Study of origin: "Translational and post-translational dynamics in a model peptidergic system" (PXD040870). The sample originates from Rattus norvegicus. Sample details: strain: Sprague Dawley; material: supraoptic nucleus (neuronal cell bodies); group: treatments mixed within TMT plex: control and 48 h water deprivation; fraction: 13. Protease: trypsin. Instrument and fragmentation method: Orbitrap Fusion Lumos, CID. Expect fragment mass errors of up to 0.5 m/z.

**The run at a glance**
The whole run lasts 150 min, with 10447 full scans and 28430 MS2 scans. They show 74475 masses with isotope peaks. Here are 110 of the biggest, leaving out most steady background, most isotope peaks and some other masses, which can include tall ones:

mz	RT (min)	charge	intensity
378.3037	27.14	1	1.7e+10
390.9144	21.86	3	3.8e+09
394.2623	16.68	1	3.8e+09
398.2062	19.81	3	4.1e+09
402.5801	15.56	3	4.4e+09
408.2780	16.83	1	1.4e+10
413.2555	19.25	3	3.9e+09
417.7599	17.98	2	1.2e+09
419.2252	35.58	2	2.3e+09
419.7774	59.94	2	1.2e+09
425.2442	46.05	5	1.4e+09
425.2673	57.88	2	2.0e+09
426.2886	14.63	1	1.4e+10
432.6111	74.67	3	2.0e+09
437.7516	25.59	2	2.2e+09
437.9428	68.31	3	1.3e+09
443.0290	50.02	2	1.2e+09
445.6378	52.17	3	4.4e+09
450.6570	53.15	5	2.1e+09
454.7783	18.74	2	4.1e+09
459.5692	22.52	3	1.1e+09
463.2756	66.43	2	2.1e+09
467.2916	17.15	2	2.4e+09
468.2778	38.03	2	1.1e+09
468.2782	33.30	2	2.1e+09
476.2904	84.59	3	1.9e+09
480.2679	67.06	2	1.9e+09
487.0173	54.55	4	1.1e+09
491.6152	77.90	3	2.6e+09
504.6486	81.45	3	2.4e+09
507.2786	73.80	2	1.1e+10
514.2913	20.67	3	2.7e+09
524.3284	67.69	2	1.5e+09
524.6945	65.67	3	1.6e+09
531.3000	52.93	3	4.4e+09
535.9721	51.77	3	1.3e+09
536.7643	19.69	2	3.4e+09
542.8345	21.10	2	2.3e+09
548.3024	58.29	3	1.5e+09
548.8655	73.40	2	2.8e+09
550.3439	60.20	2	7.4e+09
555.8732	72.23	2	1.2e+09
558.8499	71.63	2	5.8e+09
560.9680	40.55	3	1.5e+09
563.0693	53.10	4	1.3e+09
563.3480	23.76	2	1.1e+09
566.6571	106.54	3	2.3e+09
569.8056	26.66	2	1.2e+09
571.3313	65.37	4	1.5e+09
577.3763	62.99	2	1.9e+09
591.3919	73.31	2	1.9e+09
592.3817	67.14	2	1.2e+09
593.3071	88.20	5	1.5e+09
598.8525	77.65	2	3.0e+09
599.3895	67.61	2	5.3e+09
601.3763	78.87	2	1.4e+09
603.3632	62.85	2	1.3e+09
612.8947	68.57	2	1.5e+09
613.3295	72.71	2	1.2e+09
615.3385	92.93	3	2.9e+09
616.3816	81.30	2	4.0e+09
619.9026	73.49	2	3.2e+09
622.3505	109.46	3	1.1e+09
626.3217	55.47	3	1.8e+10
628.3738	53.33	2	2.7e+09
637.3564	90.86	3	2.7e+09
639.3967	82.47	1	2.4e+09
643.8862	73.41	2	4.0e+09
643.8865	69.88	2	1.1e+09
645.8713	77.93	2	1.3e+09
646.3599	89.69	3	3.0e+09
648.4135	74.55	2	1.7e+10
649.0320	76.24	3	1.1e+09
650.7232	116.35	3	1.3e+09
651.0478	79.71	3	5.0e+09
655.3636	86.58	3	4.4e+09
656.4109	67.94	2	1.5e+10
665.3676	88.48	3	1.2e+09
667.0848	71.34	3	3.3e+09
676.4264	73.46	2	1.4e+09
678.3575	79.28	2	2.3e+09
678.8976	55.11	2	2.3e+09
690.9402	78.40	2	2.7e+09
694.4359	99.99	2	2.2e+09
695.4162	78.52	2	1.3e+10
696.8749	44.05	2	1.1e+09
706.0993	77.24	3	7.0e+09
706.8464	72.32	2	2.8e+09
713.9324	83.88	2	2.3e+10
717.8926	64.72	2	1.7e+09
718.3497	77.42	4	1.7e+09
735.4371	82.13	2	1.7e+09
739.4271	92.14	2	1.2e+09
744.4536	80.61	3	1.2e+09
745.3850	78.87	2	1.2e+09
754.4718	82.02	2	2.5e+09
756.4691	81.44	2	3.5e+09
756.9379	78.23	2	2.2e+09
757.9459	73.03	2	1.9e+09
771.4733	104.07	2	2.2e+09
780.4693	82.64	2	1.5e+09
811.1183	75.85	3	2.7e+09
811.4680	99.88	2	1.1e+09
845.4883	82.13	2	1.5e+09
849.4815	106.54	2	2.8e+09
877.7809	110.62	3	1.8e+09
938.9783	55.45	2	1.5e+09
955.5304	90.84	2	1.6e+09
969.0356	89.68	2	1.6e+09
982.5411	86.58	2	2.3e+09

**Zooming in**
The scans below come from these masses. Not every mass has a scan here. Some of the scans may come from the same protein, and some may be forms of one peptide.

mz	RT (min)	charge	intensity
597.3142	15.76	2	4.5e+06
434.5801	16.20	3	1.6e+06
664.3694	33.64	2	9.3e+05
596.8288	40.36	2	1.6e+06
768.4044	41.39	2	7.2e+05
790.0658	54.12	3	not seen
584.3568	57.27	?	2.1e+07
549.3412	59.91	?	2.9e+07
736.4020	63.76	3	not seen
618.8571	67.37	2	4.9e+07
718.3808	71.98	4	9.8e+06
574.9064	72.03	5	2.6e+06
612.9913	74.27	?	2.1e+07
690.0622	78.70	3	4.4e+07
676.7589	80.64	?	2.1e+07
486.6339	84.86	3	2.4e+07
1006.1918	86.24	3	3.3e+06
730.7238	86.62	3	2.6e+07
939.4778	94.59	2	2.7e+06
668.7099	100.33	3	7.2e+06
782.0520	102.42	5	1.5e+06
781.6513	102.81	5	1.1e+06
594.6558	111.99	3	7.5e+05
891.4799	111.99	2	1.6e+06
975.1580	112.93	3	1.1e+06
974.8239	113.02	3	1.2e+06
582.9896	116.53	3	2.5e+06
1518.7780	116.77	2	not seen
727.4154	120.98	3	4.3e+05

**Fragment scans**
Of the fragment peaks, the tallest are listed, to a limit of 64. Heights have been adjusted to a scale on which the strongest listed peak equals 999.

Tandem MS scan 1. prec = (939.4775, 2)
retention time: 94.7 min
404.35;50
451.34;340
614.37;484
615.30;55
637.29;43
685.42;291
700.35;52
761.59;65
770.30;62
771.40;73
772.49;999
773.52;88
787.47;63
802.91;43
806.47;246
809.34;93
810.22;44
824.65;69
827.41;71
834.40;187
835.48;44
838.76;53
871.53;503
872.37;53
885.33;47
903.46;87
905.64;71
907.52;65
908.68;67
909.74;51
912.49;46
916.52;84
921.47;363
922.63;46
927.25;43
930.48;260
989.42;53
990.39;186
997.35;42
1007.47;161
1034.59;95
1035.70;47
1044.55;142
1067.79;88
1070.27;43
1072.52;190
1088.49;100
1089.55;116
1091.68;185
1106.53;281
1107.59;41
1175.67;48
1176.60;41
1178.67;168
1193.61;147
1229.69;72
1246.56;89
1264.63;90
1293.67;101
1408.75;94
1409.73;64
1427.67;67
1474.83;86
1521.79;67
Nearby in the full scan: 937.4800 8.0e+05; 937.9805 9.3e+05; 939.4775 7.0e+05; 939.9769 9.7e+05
Top candidate: QDILDDSGYVSAYK[+304.2071]
Certainty: high, 99%
Protein: Tubulin polymerization-promoting protein family member 3 (Tppp3, Q5PPN5)
Peak labels: 451.34 y1, 614.37 y2, 685.42 y3, 772.49 y4, 871.53 y5, 1034.59 y6, 1091.68 y7, 1178.67 y8, 1293.67 y9, 1408.75 y10, 1521.79 y11, 761.59 y11(2+), 700.35 b6, 787.47 b7, 1007.47 b9, 1106.53 b10, 1193.61 b11, 1264.63 b12, 1427.67 b13, 770.30 b7-NH3, 827.41 b8-NH3, 989.42 b9-H2O, 990.39 b9-NH3, 1088.49 b10-H2O, 1089.55 b10-NH3, 1175.67 b11-H2O, 1246.56 b12-H2O, 930.48 p-H2O(2+), 615.30 y2 13C, 773.52 y4 13C, 872.37 y5 13C, 1035.70 y6 13C, 1107.59 b10 13C

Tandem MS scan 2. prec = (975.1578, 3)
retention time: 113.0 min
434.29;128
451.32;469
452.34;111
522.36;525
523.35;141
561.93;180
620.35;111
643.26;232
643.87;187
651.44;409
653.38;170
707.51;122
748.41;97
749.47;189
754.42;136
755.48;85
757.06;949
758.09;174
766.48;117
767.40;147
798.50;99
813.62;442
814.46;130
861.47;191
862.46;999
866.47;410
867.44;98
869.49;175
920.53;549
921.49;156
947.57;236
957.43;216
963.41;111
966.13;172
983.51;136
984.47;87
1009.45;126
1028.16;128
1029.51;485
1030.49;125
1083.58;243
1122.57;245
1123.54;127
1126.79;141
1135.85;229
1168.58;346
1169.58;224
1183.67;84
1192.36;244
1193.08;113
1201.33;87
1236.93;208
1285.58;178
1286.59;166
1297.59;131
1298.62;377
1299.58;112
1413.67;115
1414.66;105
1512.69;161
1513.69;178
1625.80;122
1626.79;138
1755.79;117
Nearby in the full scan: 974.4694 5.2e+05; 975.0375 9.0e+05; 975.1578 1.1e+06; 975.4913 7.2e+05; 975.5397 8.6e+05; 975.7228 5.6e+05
Top candidate: [+304.2071]-ESETEELYQVIEGQNDTMAK[+304.2071] as its M+1 isotope
Certainty: fairly high, 95%
Protein: Myomegalin (Pde4dip, Q9WUJ3)
Peak labels: 451.32 y1, 522.36 y2, 653.38 y3, 754.42 y4, 869.49 y5, 983.51 y6, 1168.58 y8, 1297.59 y9, 957.43 y14(2+), 434.29 b1, 1009.45 b6, 1122.57 b7, 1285.58 b8, 1413.67 b9, 1512.69 b10, 757.06 b10(2+), 1625.80 b11, 813.62 b11(2+), 1135.85 b17(2+), 1201.33 b18(2+), 862.46 b5-H2O, 1126.79 b17-H2O(2+), 1236.93 b19(2+) or y19-NH3(2+), 452.34 y1 13C, 523.35 y2 13C, 984.47 y6 13C, 1123.54 b7 13C, 1169.58 y8 13C, 1286.59 b8 13C, 1414.66 b9 13C, 1513.69 b10 13C, 1626.79 b11 13C

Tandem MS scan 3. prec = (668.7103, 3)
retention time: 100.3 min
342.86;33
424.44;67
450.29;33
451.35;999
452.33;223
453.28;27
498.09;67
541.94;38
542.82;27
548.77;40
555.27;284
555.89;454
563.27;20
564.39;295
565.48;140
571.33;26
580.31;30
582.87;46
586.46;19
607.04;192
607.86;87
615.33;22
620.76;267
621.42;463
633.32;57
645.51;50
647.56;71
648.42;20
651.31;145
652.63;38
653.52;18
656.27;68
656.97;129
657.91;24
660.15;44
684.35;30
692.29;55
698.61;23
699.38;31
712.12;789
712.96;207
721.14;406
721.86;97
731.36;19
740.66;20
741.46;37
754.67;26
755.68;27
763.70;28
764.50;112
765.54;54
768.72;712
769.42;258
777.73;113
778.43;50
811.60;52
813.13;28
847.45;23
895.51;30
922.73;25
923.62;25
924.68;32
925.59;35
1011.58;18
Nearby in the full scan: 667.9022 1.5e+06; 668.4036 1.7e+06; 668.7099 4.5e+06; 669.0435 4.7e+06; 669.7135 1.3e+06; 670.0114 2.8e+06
Top candidate: [+304.2071]-EHLYFDMVTIK[+304.2071]
Certainty: high, 99%
Protein: Nodal modulator 1 (Nomo1, D3ZSA9)
Peak labels: 451.35 y1, 564.39 y2, 764.50 y4, 895.51 y5, 571.33 b2, 684.35 b3, 847.45 b4, 555.27 b6(2+), 620.76 b7(2+), 721.14 b9(2+), 777.73 b10(2+), 712.12 b9-H2O(2+), 768.72 b10-H2O(2+), 452.33 y1 13C, 565.48 y2 13C, 765.54 y4 13C

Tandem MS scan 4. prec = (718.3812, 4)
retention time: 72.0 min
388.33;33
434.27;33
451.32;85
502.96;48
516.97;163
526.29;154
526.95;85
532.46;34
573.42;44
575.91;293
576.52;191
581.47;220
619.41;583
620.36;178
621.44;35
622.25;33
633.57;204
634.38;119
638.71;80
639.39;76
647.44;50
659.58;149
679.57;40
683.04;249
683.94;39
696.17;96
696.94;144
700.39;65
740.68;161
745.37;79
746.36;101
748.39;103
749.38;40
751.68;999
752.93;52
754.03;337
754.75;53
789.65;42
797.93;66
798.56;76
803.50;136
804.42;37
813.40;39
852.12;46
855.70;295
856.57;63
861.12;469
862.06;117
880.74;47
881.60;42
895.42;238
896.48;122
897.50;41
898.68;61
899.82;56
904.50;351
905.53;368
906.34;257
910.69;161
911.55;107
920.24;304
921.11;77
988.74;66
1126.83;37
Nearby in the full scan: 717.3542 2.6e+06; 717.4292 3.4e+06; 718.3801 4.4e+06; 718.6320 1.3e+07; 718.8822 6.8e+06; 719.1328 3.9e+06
Top candidate: [+304.2071]-EAENFHEDDDVDVK[+304.2071]PAK[+304.2071]
Certainty: high, 99%
Protein: Nexilin (Nexn, Q9Z2J4)
Peak labels: 451.32 y1, 619.41 y3, 575.91 y5(2+), 633.57 y6(2+), 683.04 y7(2+), 740.68 y8(2+), 797.93 y9(2+), 855.70 y10(2+), 920.24 y11(2+), 988.74 y12(2+), 659.58 y12(3+), 748.39 b4, 895.42 b5, 516.97 b6(2+), 581.47 b7(2+), 638.71 b8(2+), 696.17 b9(2+), 754.03 b10(2+), 803.50 b11(2+), 861.12 b12(2+), 910.69 b13(2+), 1126.83 b14(2+), 751.68 b14(3+), 620.36 y3 13C, 749.38 b4 13C, 896.48 b5 13C

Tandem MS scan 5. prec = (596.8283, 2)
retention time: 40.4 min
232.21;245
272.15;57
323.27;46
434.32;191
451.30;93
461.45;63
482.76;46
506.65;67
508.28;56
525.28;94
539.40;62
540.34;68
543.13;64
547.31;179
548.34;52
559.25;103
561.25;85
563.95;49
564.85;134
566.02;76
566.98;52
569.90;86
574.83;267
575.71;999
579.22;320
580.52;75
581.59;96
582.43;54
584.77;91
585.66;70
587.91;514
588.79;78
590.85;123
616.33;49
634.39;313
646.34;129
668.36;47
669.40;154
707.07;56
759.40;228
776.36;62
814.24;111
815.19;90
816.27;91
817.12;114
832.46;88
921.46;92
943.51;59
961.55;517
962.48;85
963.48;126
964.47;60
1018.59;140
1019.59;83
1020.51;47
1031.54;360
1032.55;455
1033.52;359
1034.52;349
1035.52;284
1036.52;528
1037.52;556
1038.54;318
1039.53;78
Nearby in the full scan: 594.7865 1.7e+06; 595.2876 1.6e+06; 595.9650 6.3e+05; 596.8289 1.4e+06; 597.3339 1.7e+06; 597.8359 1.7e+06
Top candidate: [+304.2071]-ELSPTEGR
Certainty: high, 99%
Protein: Hect domain and RLD 3 (Predicted), isoform CRA_a (Herc3, A6K140)
Peak labels: 232.21 y2, 559.25 y5, 646.34 y6, 759.40 y7, 434.32 b1, 547.31 b2, 634.39 b3, 832.46 b5, 961.55 b6, 1018.59 b7, 616.33 b3-H2O, 943.51 b6-H2O, 587.91 p-H2O(2+), 548.34 b2 13C, 962.48 b6 13C, 1019.59 b7 13C

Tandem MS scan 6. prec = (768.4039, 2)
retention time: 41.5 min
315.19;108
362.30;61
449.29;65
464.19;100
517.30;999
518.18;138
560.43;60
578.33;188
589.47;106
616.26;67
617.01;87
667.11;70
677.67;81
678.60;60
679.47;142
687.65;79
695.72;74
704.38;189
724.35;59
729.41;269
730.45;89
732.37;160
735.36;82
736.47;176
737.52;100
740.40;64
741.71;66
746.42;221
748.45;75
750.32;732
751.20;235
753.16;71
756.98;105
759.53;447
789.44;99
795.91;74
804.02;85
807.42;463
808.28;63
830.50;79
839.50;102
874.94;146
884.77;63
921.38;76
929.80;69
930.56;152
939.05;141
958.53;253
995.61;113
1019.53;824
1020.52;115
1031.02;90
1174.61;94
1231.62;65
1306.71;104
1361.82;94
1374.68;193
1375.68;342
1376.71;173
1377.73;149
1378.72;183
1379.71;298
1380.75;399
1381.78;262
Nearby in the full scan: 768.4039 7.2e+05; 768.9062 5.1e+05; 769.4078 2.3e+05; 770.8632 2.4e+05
Top candidate: [+304.2071]-GSETQPDTLGAR
Certainty: high, 99%
Protein: Shroom family member 4 (Shroom4, F1LVL5)
Peak labels: 517.30 y5, 729.41 y7, 958.53 y9, 1174.61 y11, 362.30 b1, 449.29 b2, 578.33 b3, 679.47 b4, 807.42 b5, 1019.53 b7, 1361.82 b11, 839.50 y8-H2O, 560.43 b3-H2O, 789.44 b5-H2O, 759.53 p-H2O(2+), 518.18 y5 13C, 730.45 y7 13C, 808.28 b5 13C, 1020.52 b7 13C

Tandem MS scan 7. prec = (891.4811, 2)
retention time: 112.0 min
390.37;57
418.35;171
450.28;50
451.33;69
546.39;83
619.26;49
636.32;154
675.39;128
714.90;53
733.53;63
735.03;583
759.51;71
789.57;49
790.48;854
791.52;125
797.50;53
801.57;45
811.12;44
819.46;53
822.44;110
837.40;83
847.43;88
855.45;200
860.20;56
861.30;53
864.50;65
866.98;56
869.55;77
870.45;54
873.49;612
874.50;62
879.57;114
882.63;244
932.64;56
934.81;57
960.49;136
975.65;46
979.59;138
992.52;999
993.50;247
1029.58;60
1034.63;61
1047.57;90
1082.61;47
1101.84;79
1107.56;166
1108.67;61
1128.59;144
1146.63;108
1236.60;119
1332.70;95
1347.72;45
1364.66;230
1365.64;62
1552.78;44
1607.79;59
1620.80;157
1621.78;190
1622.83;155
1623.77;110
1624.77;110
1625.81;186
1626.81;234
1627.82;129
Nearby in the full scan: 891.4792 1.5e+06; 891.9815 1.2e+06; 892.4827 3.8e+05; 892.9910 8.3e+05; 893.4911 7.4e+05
Top candidate: [+304.2071]-LQEDGLSVWFQR
Certainty: high, 99%
Protein: Phosphoinositide phospholipase C (Plcd3, A0ABK0LMR7)
Peak labels: 450.28 y3, 636.32 y4, 822.44 y6, 992.52 y8, 1107.56 y9, 1236.60 y10, 1364.66 y11, 418.35 b1, 546.39 b2, 675.39 b3, 790.48 b4, 847.43 b5, 960.49 b6, 1047.57 b7, 1146.63 b8, 1332.70 b9, 1607.79 b11, 619.26 y4-NH3, 975.65 y8-NH3, 1347.72 y11-NH3, 1029.58 b7-H2O, 1128.59 b8-H2O, 390.37 a1, 819.46 a5, 882.63 p-H2O(2+), 791.52 b4 13C, 993.50 y8 13C, 1108.67 y9 13C, 1365.64 y11 13C

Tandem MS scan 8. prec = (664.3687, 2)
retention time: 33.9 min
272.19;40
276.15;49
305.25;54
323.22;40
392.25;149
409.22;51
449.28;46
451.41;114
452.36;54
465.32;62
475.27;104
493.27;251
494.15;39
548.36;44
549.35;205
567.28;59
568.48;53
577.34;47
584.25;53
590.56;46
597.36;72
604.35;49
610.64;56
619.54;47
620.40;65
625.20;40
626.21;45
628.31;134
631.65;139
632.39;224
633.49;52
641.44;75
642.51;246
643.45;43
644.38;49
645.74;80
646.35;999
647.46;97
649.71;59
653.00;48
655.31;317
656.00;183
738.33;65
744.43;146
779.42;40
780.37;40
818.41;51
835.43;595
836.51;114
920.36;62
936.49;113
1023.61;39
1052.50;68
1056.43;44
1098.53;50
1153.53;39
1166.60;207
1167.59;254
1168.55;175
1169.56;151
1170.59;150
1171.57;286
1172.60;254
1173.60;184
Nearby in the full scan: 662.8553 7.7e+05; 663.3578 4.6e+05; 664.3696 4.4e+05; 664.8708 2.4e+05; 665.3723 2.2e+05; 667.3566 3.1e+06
Top candidate: [+304.2071]-STPPGPPNTR
Certainty: high, 99%
Protein: Zinc finger CCCH-type containing 4 (Zc3h4, A0A8I6G746)
Peak labels: 276.15 y2, 584.25 y5, 641.44 y6, 738.33 y7, 835.43 y8, 936.49 y9, 392.25 b1, 493.27 b2, 744.43 b5, 1052.50 b8, 1153.53 b9, 567.28 y5-NH3, 818.41 y8-NH3, 475.27 b2-H2O, 465.32 a2, 655.31 p-H2O(2+), 494.15 b2 13C, 836.51 y8 13C

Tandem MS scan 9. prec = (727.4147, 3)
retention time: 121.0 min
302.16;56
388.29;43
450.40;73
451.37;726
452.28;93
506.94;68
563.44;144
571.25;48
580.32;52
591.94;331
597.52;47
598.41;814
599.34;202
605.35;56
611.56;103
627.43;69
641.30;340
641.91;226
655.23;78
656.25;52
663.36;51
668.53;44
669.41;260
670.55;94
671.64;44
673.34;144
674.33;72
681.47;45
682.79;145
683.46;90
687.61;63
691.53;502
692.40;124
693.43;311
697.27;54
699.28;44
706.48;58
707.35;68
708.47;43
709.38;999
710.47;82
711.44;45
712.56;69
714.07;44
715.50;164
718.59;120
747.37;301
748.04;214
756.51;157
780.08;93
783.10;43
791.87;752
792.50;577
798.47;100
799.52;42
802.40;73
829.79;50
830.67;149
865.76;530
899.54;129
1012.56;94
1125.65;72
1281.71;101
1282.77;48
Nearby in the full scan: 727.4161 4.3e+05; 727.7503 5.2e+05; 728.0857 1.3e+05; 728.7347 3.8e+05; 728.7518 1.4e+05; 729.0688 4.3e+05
Top candidate: [+304.2071]-MGPPDPILGVTEAFK[+304.2071]
Certainty: high, 99%
Protein: Aspartate aminotransferase, mitochondrial (Got2, P00507)
Peak labels: 451.37 y1, 598.41 y2, 669.41 y3, 798.47 y4, 899.54 y5, 747.37 y11(2+), 802.40 b5, 1012.56 b7, 506.94 b7(2+), 1125.65 b8, 563.44 b8(2+), 591.94 b9(2+), 756.51 b12(2+), 791.87 b13(2+), 865.76 b14(2+), 580.32 y2-H2O, 783.10 b13-H2O(2+), 641.30 b10(2+) or y9(2+), 1281.71 b10 or y9, 452.28 y1 13C, 599.34 y2 13C, 670.55 y3 13C, 799.52 y4 13C

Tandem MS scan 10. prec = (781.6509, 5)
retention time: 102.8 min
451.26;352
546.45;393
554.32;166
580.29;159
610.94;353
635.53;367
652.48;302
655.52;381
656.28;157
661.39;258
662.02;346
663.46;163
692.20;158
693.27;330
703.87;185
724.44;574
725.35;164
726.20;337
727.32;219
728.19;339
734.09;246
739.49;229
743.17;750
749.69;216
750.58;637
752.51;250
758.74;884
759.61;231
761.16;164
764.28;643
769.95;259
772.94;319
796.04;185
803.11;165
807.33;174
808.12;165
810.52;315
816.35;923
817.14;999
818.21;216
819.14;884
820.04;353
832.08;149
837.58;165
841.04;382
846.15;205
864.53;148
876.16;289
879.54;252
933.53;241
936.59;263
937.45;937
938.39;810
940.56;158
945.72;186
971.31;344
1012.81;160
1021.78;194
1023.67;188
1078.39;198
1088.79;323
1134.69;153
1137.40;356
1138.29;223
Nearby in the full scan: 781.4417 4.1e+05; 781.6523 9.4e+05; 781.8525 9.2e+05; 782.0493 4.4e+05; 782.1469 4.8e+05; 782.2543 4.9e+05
Top candidate: [+304.2071]-LK[+304.2071]EQLTYFPPDTLLHDDK[+304.2071]LGSEK[+304.2071]
Certainty: high, 99%
Protein: Jouberin (Ahi1, Q6DTM3)
Peak labels: 451.26 y1, 580.29 y2, 724.44 y4, 837.58 y5, 819.14 y9(2+), 655.52 y12(3+), 1088.79 y14(2+), 726.20 y14(3+), 1137.40 y15(2+), 758.74 y15(3+), 933.53 y19(3+), 554.32 b4(2+), 610.94 b5(2+), 661.39 b6(2+), 743.17 b7(2+), 971.31 b11(2+), 1021.78 b12(2+), 1078.39 b13(2+), 1134.69 b14(2+), 841.04 b16(3+), 725.35 y4 13C

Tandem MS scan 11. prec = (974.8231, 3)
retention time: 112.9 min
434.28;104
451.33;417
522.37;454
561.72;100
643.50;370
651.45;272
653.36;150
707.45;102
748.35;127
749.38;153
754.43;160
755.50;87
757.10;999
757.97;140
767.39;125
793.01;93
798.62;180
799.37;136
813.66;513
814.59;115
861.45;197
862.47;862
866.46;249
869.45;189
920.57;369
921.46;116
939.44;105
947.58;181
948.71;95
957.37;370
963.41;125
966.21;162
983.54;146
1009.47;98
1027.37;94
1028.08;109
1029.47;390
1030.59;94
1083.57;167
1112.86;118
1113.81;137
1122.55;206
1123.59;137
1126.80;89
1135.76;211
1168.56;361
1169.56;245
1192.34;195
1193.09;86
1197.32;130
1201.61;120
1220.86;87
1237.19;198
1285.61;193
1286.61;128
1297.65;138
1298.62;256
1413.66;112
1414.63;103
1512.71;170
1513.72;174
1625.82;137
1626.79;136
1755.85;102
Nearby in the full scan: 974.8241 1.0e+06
Top candidate: [+304.2071]-ESETEELYQVIEGQNDTMAK[+304.2071]
Certainty: high, 99%
Protein: Myomegalin (Pde4dip, Q9WUJ3)
Peak labels: 451.33 y1, 522.37 y2, 653.36 y3, 754.43 y4, 869.45 y5, 983.54 y6, 1168.56 y8, 1297.65 y9, 957.37 y14(2+), 434.28 b1, 1009.47 b6, 1122.55 b7, 1285.61 b8, 643.50 b8(2+), 1413.66 b9, 707.45 b9(2+), 1512.71 b10, 757.10 b10(2+), 1625.82 b11, 813.66 b11(2+), 1027.37 b15(2+), 1135.76 b17(2+), 862.47 b5-H2O, 1123.59 b7 13C, 1169.56 y8 13C, 1286.61 b8 13C, 1414.63 b9 13C, 1513.72 b10 13C, 1626.79 b11 13C

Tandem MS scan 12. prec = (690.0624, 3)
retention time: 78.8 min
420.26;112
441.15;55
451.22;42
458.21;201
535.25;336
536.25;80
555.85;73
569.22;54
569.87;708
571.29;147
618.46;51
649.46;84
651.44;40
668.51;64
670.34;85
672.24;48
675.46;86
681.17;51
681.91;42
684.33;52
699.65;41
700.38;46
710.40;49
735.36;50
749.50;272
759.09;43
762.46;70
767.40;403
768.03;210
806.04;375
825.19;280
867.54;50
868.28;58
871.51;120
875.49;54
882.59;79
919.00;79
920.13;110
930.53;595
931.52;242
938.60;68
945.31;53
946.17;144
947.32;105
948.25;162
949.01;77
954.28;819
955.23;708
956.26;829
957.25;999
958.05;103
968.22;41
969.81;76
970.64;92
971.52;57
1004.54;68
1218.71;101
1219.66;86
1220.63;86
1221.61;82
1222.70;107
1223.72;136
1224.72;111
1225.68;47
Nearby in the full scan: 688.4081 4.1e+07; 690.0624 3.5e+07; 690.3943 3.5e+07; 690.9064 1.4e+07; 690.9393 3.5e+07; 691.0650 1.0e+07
Top candidate: [+304.2071]-DDNGK[+304.2071]PYVLPSVR
Certainty: high, 99%
Protein: Aspartate aminotransferase, mitochondrial (Got2, P00507)
Peak labels: 458.21 y4, 571.29 y5, 670.34 y6, 930.53 y8, 681.91 y9(2+), 710.40 y10(2+), 767.40 y11(2+), 825.19 y12(2+), 420.26 b1, 535.25 b2, 569.87 b5(2+), 618.46 b6(2+), 749.50 b8(2+), 806.04 b9(2+), 938.60 b12-H2O(2+), 536.25 b2 13C, 931.52 y8 13C

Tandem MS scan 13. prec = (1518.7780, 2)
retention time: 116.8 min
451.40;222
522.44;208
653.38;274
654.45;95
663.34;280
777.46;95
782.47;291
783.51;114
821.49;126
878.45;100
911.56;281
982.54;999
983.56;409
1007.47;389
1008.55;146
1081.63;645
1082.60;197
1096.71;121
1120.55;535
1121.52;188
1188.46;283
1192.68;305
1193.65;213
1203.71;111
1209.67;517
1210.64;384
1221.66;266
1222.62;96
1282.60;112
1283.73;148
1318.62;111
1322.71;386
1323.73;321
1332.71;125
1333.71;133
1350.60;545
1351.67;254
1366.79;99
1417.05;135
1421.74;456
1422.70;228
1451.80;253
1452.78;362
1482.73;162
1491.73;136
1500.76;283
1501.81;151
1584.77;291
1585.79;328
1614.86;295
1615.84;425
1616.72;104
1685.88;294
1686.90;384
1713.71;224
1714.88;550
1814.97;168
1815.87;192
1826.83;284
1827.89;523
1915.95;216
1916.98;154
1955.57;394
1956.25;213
Top candidate: [+304.2071]-AGTEGTGELTEAYELQVAEEMAK[+304.2071] as its M+1 isotope
Certainty: high, 99%
Protein: Jouberin (Ahi1, Q6DTM3)
Peak labels: 451.40 y1, 522.44 y2, 653.38 y3, 782.47 y4, 911.56 y5, 982.54 y6, 1081.63 y7, 1209.67 y8, 1322.71 y9, 1451.80 y10, 1614.86 y11, 1685.88 y12, 1814.97 y13, 1915.95 y14, 663.34 b4, 821.49 b6, 878.45 b7, 1007.47 b8, 1120.55 b9, 1221.66 b10, 1350.60 b11, 1421.74 b12, 1584.77 b13, 1713.71 b14, 1826.83 b15, 1203.71 b10-H2O, 1332.71 b11-H2O, 654.45 y3 13C, 783.51 y4 13C, 983.56 y6 13C, 1008.55 b8 13C, 1082.60 y7 13C, 1121.52 b9 13C, 1210.64 y8 13C, 1222.62 b10 13C, 1323.73 y9 13C, 1351.67 b11 13C, 1422.70 b12 13C, 1585.79 b13 13C, 1815.87 y13 13C, 1916.98 y14 13C

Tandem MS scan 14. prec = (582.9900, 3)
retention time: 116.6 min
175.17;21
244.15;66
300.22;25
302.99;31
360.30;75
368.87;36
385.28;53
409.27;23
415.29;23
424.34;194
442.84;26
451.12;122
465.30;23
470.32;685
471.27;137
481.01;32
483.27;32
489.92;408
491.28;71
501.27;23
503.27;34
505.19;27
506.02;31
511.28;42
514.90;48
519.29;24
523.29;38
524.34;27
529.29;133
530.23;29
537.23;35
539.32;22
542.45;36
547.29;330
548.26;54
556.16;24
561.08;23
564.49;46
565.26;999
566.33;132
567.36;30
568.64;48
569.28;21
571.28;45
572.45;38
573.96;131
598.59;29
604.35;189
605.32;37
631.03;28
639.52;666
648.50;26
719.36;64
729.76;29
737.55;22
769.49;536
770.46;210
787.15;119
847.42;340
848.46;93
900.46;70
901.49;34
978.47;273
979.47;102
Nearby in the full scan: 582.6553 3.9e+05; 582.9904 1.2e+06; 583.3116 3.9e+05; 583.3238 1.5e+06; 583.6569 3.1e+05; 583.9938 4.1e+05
Top candidate: [+304.2071]-DAIDQMWLPVVR
Certainty: high, 99%
Protein: Phosphoglycerate mutase 1 (Pgam1, P25113)
Peak labels: 175.17 y1, 470.32 y4, 769.49 y6, 385.28 y6(2+), 900.46 y7, 451.12 y7(2+), 514.90 y8(2+), 491.28 b2, 604.35 b3, 719.36 b4, 847.42 b5, 424.34 b5(2+), 978.47 b6, 489.92 b6(2+), 639.52 b8(2+), 787.15 b11(2+), 573.96 b7-H2O(2+), 471.27 y4 13C, 605.32 b3 13C, 770.46 y6 13C, 848.46 b5 13C, 901.49 y7 13C, 979.47 b6 13C

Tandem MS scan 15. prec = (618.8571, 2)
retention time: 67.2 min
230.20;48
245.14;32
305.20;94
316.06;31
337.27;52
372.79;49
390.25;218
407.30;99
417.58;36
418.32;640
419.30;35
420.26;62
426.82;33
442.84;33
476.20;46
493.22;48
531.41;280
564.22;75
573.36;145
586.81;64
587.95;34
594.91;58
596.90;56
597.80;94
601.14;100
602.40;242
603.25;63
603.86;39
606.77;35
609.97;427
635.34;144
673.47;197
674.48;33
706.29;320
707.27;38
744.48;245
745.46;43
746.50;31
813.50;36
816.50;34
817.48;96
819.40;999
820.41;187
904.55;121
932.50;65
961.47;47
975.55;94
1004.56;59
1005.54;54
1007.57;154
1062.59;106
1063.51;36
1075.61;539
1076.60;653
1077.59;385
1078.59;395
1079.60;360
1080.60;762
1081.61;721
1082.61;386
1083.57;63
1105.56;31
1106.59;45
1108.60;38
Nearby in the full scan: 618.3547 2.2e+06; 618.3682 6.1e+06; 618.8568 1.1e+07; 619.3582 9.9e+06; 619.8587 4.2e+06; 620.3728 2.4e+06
Top candidate: [+304.2071]-ILAAAC[+57.0215]ASR
Certainty: high, 99%
Protein: Jouberin (Ahi1, Q6DTM3)
Peak labels: 493.22 y4, 564.22 y5, 635.34 y6, 706.29 y7, 819.40 y8, 418.32 b1, 531.41 b2, 602.40 b3, 673.47 b4, 744.48 b5, 904.55 b6, 975.55 b7, 1062.59 b8, 245.14 y2-NH3, 476.20 y4-NH3, 390.25 a1, 609.97 p-H2O(2+), 419.30 b1 13C, 603.25 b3 13C, 674.48 b4 13C, 707.27 y7 13C, 745.46 b5 13C, 820.41 y8 13C, 1063.51 b8 13C

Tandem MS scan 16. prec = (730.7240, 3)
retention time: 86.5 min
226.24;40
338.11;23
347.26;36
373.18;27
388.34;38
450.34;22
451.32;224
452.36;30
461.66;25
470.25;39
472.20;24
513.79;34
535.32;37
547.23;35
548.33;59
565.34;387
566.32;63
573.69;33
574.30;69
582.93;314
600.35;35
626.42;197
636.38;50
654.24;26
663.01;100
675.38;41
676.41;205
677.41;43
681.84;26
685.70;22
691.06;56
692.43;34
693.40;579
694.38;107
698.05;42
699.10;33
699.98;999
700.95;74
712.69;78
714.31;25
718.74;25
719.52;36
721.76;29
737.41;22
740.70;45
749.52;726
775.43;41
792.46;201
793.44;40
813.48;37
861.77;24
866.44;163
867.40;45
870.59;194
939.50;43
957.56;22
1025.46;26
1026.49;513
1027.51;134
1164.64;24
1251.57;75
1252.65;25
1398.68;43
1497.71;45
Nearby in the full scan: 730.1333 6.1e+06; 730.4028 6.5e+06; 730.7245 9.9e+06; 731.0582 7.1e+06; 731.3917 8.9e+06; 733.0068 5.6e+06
Top candidate: [+304.2071]-MVTTEC[+57.0215]PQFVQNK[+304.2071]
Certainty: high, 99%
Protein: Protein S100-A8 (S100a8, P50115)
Peak labels: 451.32 y1, 226.24 y1(2+), 565.34 y2, 693.40 y3, 347.26 y3(2+), 792.46 y4, 939.50 y5, 470.25 y5(2+), 1164.64 y7, 582.93 y7(2+), 663.01 y8(2+), 535.32 b2, 636.38 b3, 737.41 b4, 866.44 b5, 1026.49 b6, 513.79 b6(2+), 1251.57 b8, 626.42 b8(2+), 1398.68 b9, 699.98 b9(2+), 1497.71 b10, 749.52 b10(2+), 813.48 b11(2+), 870.59 b12(2+), 548.33 y2-NH3, 675.38 y3-H2O, 676.41 y3-NH3, 775.43 y4-NH3, 452.36 y1 13C, 566.32 y2 13C, 677.41 y3-NH3 13C, 694.38 y3 13C, 793.44 y4 13C, 867.40 b5 13C, 1027.51 b6 13C, 1252.65 b8 13C

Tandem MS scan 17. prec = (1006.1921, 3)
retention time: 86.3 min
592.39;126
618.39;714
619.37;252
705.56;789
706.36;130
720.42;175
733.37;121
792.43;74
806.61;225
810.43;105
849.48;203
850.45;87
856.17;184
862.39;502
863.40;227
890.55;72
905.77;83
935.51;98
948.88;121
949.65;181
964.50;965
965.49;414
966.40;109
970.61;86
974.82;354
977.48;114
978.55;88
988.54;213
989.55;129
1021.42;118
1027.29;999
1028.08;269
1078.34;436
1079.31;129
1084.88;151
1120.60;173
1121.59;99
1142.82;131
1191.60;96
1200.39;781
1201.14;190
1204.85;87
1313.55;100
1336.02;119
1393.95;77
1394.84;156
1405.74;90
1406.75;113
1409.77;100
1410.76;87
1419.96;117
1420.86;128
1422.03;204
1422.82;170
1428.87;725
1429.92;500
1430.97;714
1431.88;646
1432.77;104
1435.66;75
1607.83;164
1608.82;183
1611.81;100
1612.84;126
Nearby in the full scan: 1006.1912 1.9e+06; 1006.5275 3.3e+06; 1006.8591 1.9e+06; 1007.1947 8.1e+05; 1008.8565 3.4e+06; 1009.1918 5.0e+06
Top candidate: [+304.2071]-SSIQEN[+0.9840]GVSVVSDK[+304.2071]DEDSLAATR
Certainty: high, 99%
Protein: tRNA methyltransferase 10 homolog C (Trmt10c, Q5U2R4)
Peak labels: 618.39 y6, 733.37 y7, 862.39 y8, 977.48 y9, 1409.77 y10, 705.56 y10(2+), 1611.81 y12, 806.61 y12(2+), 856.17 y13(2+), 905.77 y14(2+), 948.88 y15(2+), 1027.29 y17(2+), 1084.88 y18(2+), 592.39 b3, 720.42 b4, 849.48 b5, 964.50 b6, 1021.42 b7, 1120.60 b8, 1405.74 b11, 1607.83 b13, 1078.34 b15(2+), 1142.82 b16(2+), 1200.39 b17(2+), 1336.02 b20(2+), 1422.03 b22(2+), 619.37 y6 13C, 850.45 b5 13C, 863.40 y8 13C, 965.49 b6 13C, 978.55 y9 13C, 1121.59 b8 13C, 1410.76 y10 13C, 1608.82 b13 13C

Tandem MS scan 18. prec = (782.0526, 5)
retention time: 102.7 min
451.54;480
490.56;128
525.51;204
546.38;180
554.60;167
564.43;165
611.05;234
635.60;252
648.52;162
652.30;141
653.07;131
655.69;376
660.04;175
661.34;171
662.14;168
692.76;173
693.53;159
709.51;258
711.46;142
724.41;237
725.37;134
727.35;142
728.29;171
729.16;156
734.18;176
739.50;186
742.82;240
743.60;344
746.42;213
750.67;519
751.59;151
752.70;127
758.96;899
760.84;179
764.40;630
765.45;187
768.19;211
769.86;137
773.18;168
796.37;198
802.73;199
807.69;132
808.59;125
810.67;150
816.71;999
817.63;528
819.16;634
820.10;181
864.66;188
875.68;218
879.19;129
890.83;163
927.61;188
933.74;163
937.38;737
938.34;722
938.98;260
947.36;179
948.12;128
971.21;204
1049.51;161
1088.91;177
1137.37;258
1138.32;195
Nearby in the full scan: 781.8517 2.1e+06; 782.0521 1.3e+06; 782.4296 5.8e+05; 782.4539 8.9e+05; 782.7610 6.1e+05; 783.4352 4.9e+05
Top candidate: [+304.2071]-LK[+304.2071]EQLTYFPPDTLLHDDK[+304.2071]LGSEK[+304.2071] as its M+2 isotope
Certainty: high, 99%
Protein: Jouberin (Ahi1, Q6DTM3)
Peak labels: 451.54 y1, 724.41 y4, 750.67 y8(2+), 819.16 y9(2+), 655.69 y12(3+), 1088.91 y14(2+), 1137.37 y15(2+), 490.56 b3(2+), 554.60 b4(2+), 611.05 b5(2+), 816.71 b8(2+), 971.21 b11(2+), 725.37 y4 13C

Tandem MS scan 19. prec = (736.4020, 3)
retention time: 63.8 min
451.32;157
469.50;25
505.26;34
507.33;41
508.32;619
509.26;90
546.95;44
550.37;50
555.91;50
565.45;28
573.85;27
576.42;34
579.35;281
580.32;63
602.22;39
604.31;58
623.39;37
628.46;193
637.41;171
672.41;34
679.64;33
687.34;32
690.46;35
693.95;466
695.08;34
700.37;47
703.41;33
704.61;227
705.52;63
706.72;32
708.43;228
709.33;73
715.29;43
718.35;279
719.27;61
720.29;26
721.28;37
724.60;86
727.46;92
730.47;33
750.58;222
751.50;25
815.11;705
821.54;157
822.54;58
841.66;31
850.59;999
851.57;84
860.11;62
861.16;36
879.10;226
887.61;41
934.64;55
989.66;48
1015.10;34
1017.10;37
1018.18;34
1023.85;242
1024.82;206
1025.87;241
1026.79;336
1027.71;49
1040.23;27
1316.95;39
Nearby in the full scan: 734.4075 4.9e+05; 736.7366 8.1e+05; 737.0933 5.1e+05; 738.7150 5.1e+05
Top candidate: [+304.2071]-HC[+57.0215]HGAAATYILEAGK[+304.2071]
Certainty: high, 99%
Protein: COMM domain-containing protein 3 (Commd3, Q6P9U3)
Peak labels: 451.32 y1, 508.32 y2, 579.35 y3, 708.43 y4, 821.54 y5, 934.64 y6, 602.22 b2, 505.26 b7(2+), 555.91 b8(2+), 637.41 b9(2+), 693.95 b10(2+), 750.58 b11(2+), 815.11 b12(2+), 850.59 b13(2+), 879.10 b14(2+), 690.46 y4-H2O, 628.46 b9-H2O(2+), 509.26 y2 13C, 580.32 y3 13C, 709.33 y4 13C, 822.54 y5 13C

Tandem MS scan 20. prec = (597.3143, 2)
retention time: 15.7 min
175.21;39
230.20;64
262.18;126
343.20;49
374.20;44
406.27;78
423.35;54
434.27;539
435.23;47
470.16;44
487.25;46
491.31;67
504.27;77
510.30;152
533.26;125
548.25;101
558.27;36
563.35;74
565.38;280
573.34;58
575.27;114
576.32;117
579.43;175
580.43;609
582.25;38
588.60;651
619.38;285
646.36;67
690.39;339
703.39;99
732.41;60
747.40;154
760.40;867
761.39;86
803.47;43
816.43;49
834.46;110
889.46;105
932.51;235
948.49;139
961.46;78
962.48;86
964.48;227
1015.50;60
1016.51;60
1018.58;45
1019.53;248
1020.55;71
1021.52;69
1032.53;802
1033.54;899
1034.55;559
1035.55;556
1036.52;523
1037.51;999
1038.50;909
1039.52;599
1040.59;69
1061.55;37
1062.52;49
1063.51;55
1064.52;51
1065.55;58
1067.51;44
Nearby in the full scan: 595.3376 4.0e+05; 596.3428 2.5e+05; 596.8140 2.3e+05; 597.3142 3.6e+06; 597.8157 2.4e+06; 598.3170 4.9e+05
Top candidate: [+304.2071]-EGGAAGSNAR
Certainty: high, 99%
Protein: WAS/WASL-interacting protein family member 3 (Wipf3, Q9Z0G8)
Peak labels: 175.21 y1, 504.27 y5, 575.27 y6, 646.36 y7, 703.39 y8, 760.40 y9, 434.27 b1, 491.31 b2, 548.25 b3, 619.38 b4, 690.39 b5, 747.40 b6, 834.46 b7, 948.49 b8, 1019.53 b9, 487.25 y5-NH3, 558.27 y6-NH3, 816.43 b7-H2O, 406.27 a1, 588.60 p-H2O(2+), 435.23 b1 13C, 761.39 y9 13C, 1020.55 b9 13C

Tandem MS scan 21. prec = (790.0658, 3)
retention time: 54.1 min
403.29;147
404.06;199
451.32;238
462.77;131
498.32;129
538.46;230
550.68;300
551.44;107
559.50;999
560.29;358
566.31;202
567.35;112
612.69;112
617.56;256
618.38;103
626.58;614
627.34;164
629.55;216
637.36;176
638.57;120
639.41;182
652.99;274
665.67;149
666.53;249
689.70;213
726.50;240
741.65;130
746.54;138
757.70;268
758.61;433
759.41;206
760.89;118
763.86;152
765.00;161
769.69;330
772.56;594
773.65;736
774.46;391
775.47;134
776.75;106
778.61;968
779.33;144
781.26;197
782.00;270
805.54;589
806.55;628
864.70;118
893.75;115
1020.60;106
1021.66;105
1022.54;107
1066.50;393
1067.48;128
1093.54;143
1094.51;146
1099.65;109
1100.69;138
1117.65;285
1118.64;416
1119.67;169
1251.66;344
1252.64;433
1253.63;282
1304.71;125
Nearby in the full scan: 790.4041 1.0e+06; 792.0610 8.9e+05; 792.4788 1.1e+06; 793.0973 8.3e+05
Top candidate: [+304.2071]-ADGDNSGTAGTPGGTPAADK[+304.2071]
Certainty: fairly high, 90%
Protein: SWI/SNF-related matrix-associated actin-dependent regulator of chromatin subfamily D member 2 (Smarcd2, O54772)
Peak labels: 451.32 y1, 566.31 y2, 637.36 y3, 805.54 y5, 403.29 y5(2+), 1020.60 y8, 1117.65 y9, 559.50 y9(2+), 1022.54 b8, 1093.54 b9, 1251.66 b11, 626.58 b11(2+), 1099.65 y9-H2O, 1100.69 y9-NH3, 617.56 b11-H2O(2+), 773.65 b15-H2O(2+)

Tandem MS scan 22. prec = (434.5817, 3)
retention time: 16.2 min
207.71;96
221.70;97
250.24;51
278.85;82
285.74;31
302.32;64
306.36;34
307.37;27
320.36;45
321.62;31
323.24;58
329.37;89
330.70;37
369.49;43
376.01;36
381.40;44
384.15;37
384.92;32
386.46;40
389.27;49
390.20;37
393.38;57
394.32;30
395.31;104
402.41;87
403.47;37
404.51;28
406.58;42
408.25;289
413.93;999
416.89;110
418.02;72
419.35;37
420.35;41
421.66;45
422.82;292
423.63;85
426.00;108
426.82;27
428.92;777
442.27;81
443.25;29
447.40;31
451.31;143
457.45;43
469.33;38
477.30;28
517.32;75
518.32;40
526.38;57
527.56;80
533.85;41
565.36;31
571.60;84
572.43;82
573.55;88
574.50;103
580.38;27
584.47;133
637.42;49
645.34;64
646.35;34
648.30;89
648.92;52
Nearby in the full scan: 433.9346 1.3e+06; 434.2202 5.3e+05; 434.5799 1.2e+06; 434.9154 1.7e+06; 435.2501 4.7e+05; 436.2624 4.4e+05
Top candidate: not identified

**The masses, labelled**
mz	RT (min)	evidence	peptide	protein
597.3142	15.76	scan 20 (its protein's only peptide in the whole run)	[+304.2071]-EGGAAGSNAR	Wipf3 (rests on one peptide)
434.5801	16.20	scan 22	unlabelled	-
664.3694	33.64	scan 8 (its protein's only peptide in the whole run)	[+304.2071]-STPPGPPNTR	Zc3h4 (rests on one peptide)
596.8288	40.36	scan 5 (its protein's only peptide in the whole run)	[+304.2071]-ELSPTEGR	Herc3 (rests on one peptide)
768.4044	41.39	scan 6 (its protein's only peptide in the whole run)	[+304.2071]-GSETQPDTLGAR	Shroom4 (rests on one peptide)
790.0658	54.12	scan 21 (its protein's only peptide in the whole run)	[+304.2071]-ADGDNSGTAGTPGGTPAADK[+304.2071]	Smarcd2 (rests on one peptide)
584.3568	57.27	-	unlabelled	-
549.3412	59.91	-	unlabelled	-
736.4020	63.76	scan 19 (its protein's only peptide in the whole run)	[+304.2071]-HC[+57.0215]HGAAATYILEAGK[+304.2071]	Commd3 (rests on one peptide)
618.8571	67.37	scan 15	[+304.2071]-ILAAAC[+57.0215]ASR	Ahi1
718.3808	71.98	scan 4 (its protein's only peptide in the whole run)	[+304.2071]-EAENFHEDDDVDVK[+304.2071]PAK[+304.2071]	Nexn (rests on one peptide)
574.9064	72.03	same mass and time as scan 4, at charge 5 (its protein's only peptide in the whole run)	[+304.2071]-EAENFHEDDDVDVK[+304.2071]PAK[+304.2071]	Nexn (rests on one peptide)
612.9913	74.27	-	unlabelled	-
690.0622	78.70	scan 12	[+304.2071]-DDNGK[+304.2071]PYVLPSVR	Got2
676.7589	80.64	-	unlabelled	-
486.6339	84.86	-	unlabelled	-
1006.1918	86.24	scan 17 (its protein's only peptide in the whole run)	[+304.2071]-SSIQEN[+0.9840]GVSVVSDK[+304.2071]DEDSLAATR	Trmt10c (rests on one peptide)
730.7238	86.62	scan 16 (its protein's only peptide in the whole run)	[+304.2071]-MVTTEC[+57.0215]PQFVQNK[+304.2071]	S100a8 (rests on one peptide)
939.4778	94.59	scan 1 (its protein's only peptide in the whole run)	QDILDDSGYVSAYK[+304.2071]	Tppp3 (rests on one peptide)
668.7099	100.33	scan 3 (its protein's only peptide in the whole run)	[+304.2071]-EHLYFDMVTIK[+304.2071]	Nomo1 (rests on one peptide)
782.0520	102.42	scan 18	[+304.2071]-LK[+304.2071]EQLTYFPPDTLLHDDK[+304.2071]LGSEK[+304.2071] as its M+2 isotope	Ahi1
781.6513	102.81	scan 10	[+304.2071]-LK[+304.2071]EQLTYFPPDTLLHDDK[+304.2071]LGSEK[+304.2071]	Ahi1
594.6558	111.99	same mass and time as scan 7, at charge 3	[+304.2071]-LQEDGLSVWFQR	Plcd3
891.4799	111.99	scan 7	[+304.2071]-LQEDGLSVWFQR	Plcd3
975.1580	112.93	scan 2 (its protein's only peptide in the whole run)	[+304.2071]-ESETEELYQVIEGQNDTMAK[+304.2071] as its M+1 isotope	Pde4dip (rests on one peptide)
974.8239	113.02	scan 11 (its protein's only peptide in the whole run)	[+304.2071]-ESETEELYQVIEGQNDTMAK[+304.2071]	Pde4dip (rests on one peptide)
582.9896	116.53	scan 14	[+304.2071]-DAIDQMWLPVVR	Pgam1
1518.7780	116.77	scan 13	[+304.2071]-AGTEGTGELTEAYELQVAEEMAK[+304.2071] as its M+1 isotope	Ahi1
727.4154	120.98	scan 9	[+304.2071]-MGPPDPILGVTEAFK[+304.2071]	Got2

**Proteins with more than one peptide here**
- Scans 9 and 12: 2 peptides of Aspartate aminotransferase, mitochondrial (Got2, P00507). These scans cover residues 38-52 and 69-81 of its 430 residues.
- Scans 10, 13, 15 and 18: 3 peptides of Jouberin (Ahi1, Q6DTM3). These scans cover residues 33-55, 65-87 and 474-482 of its 1047 residues.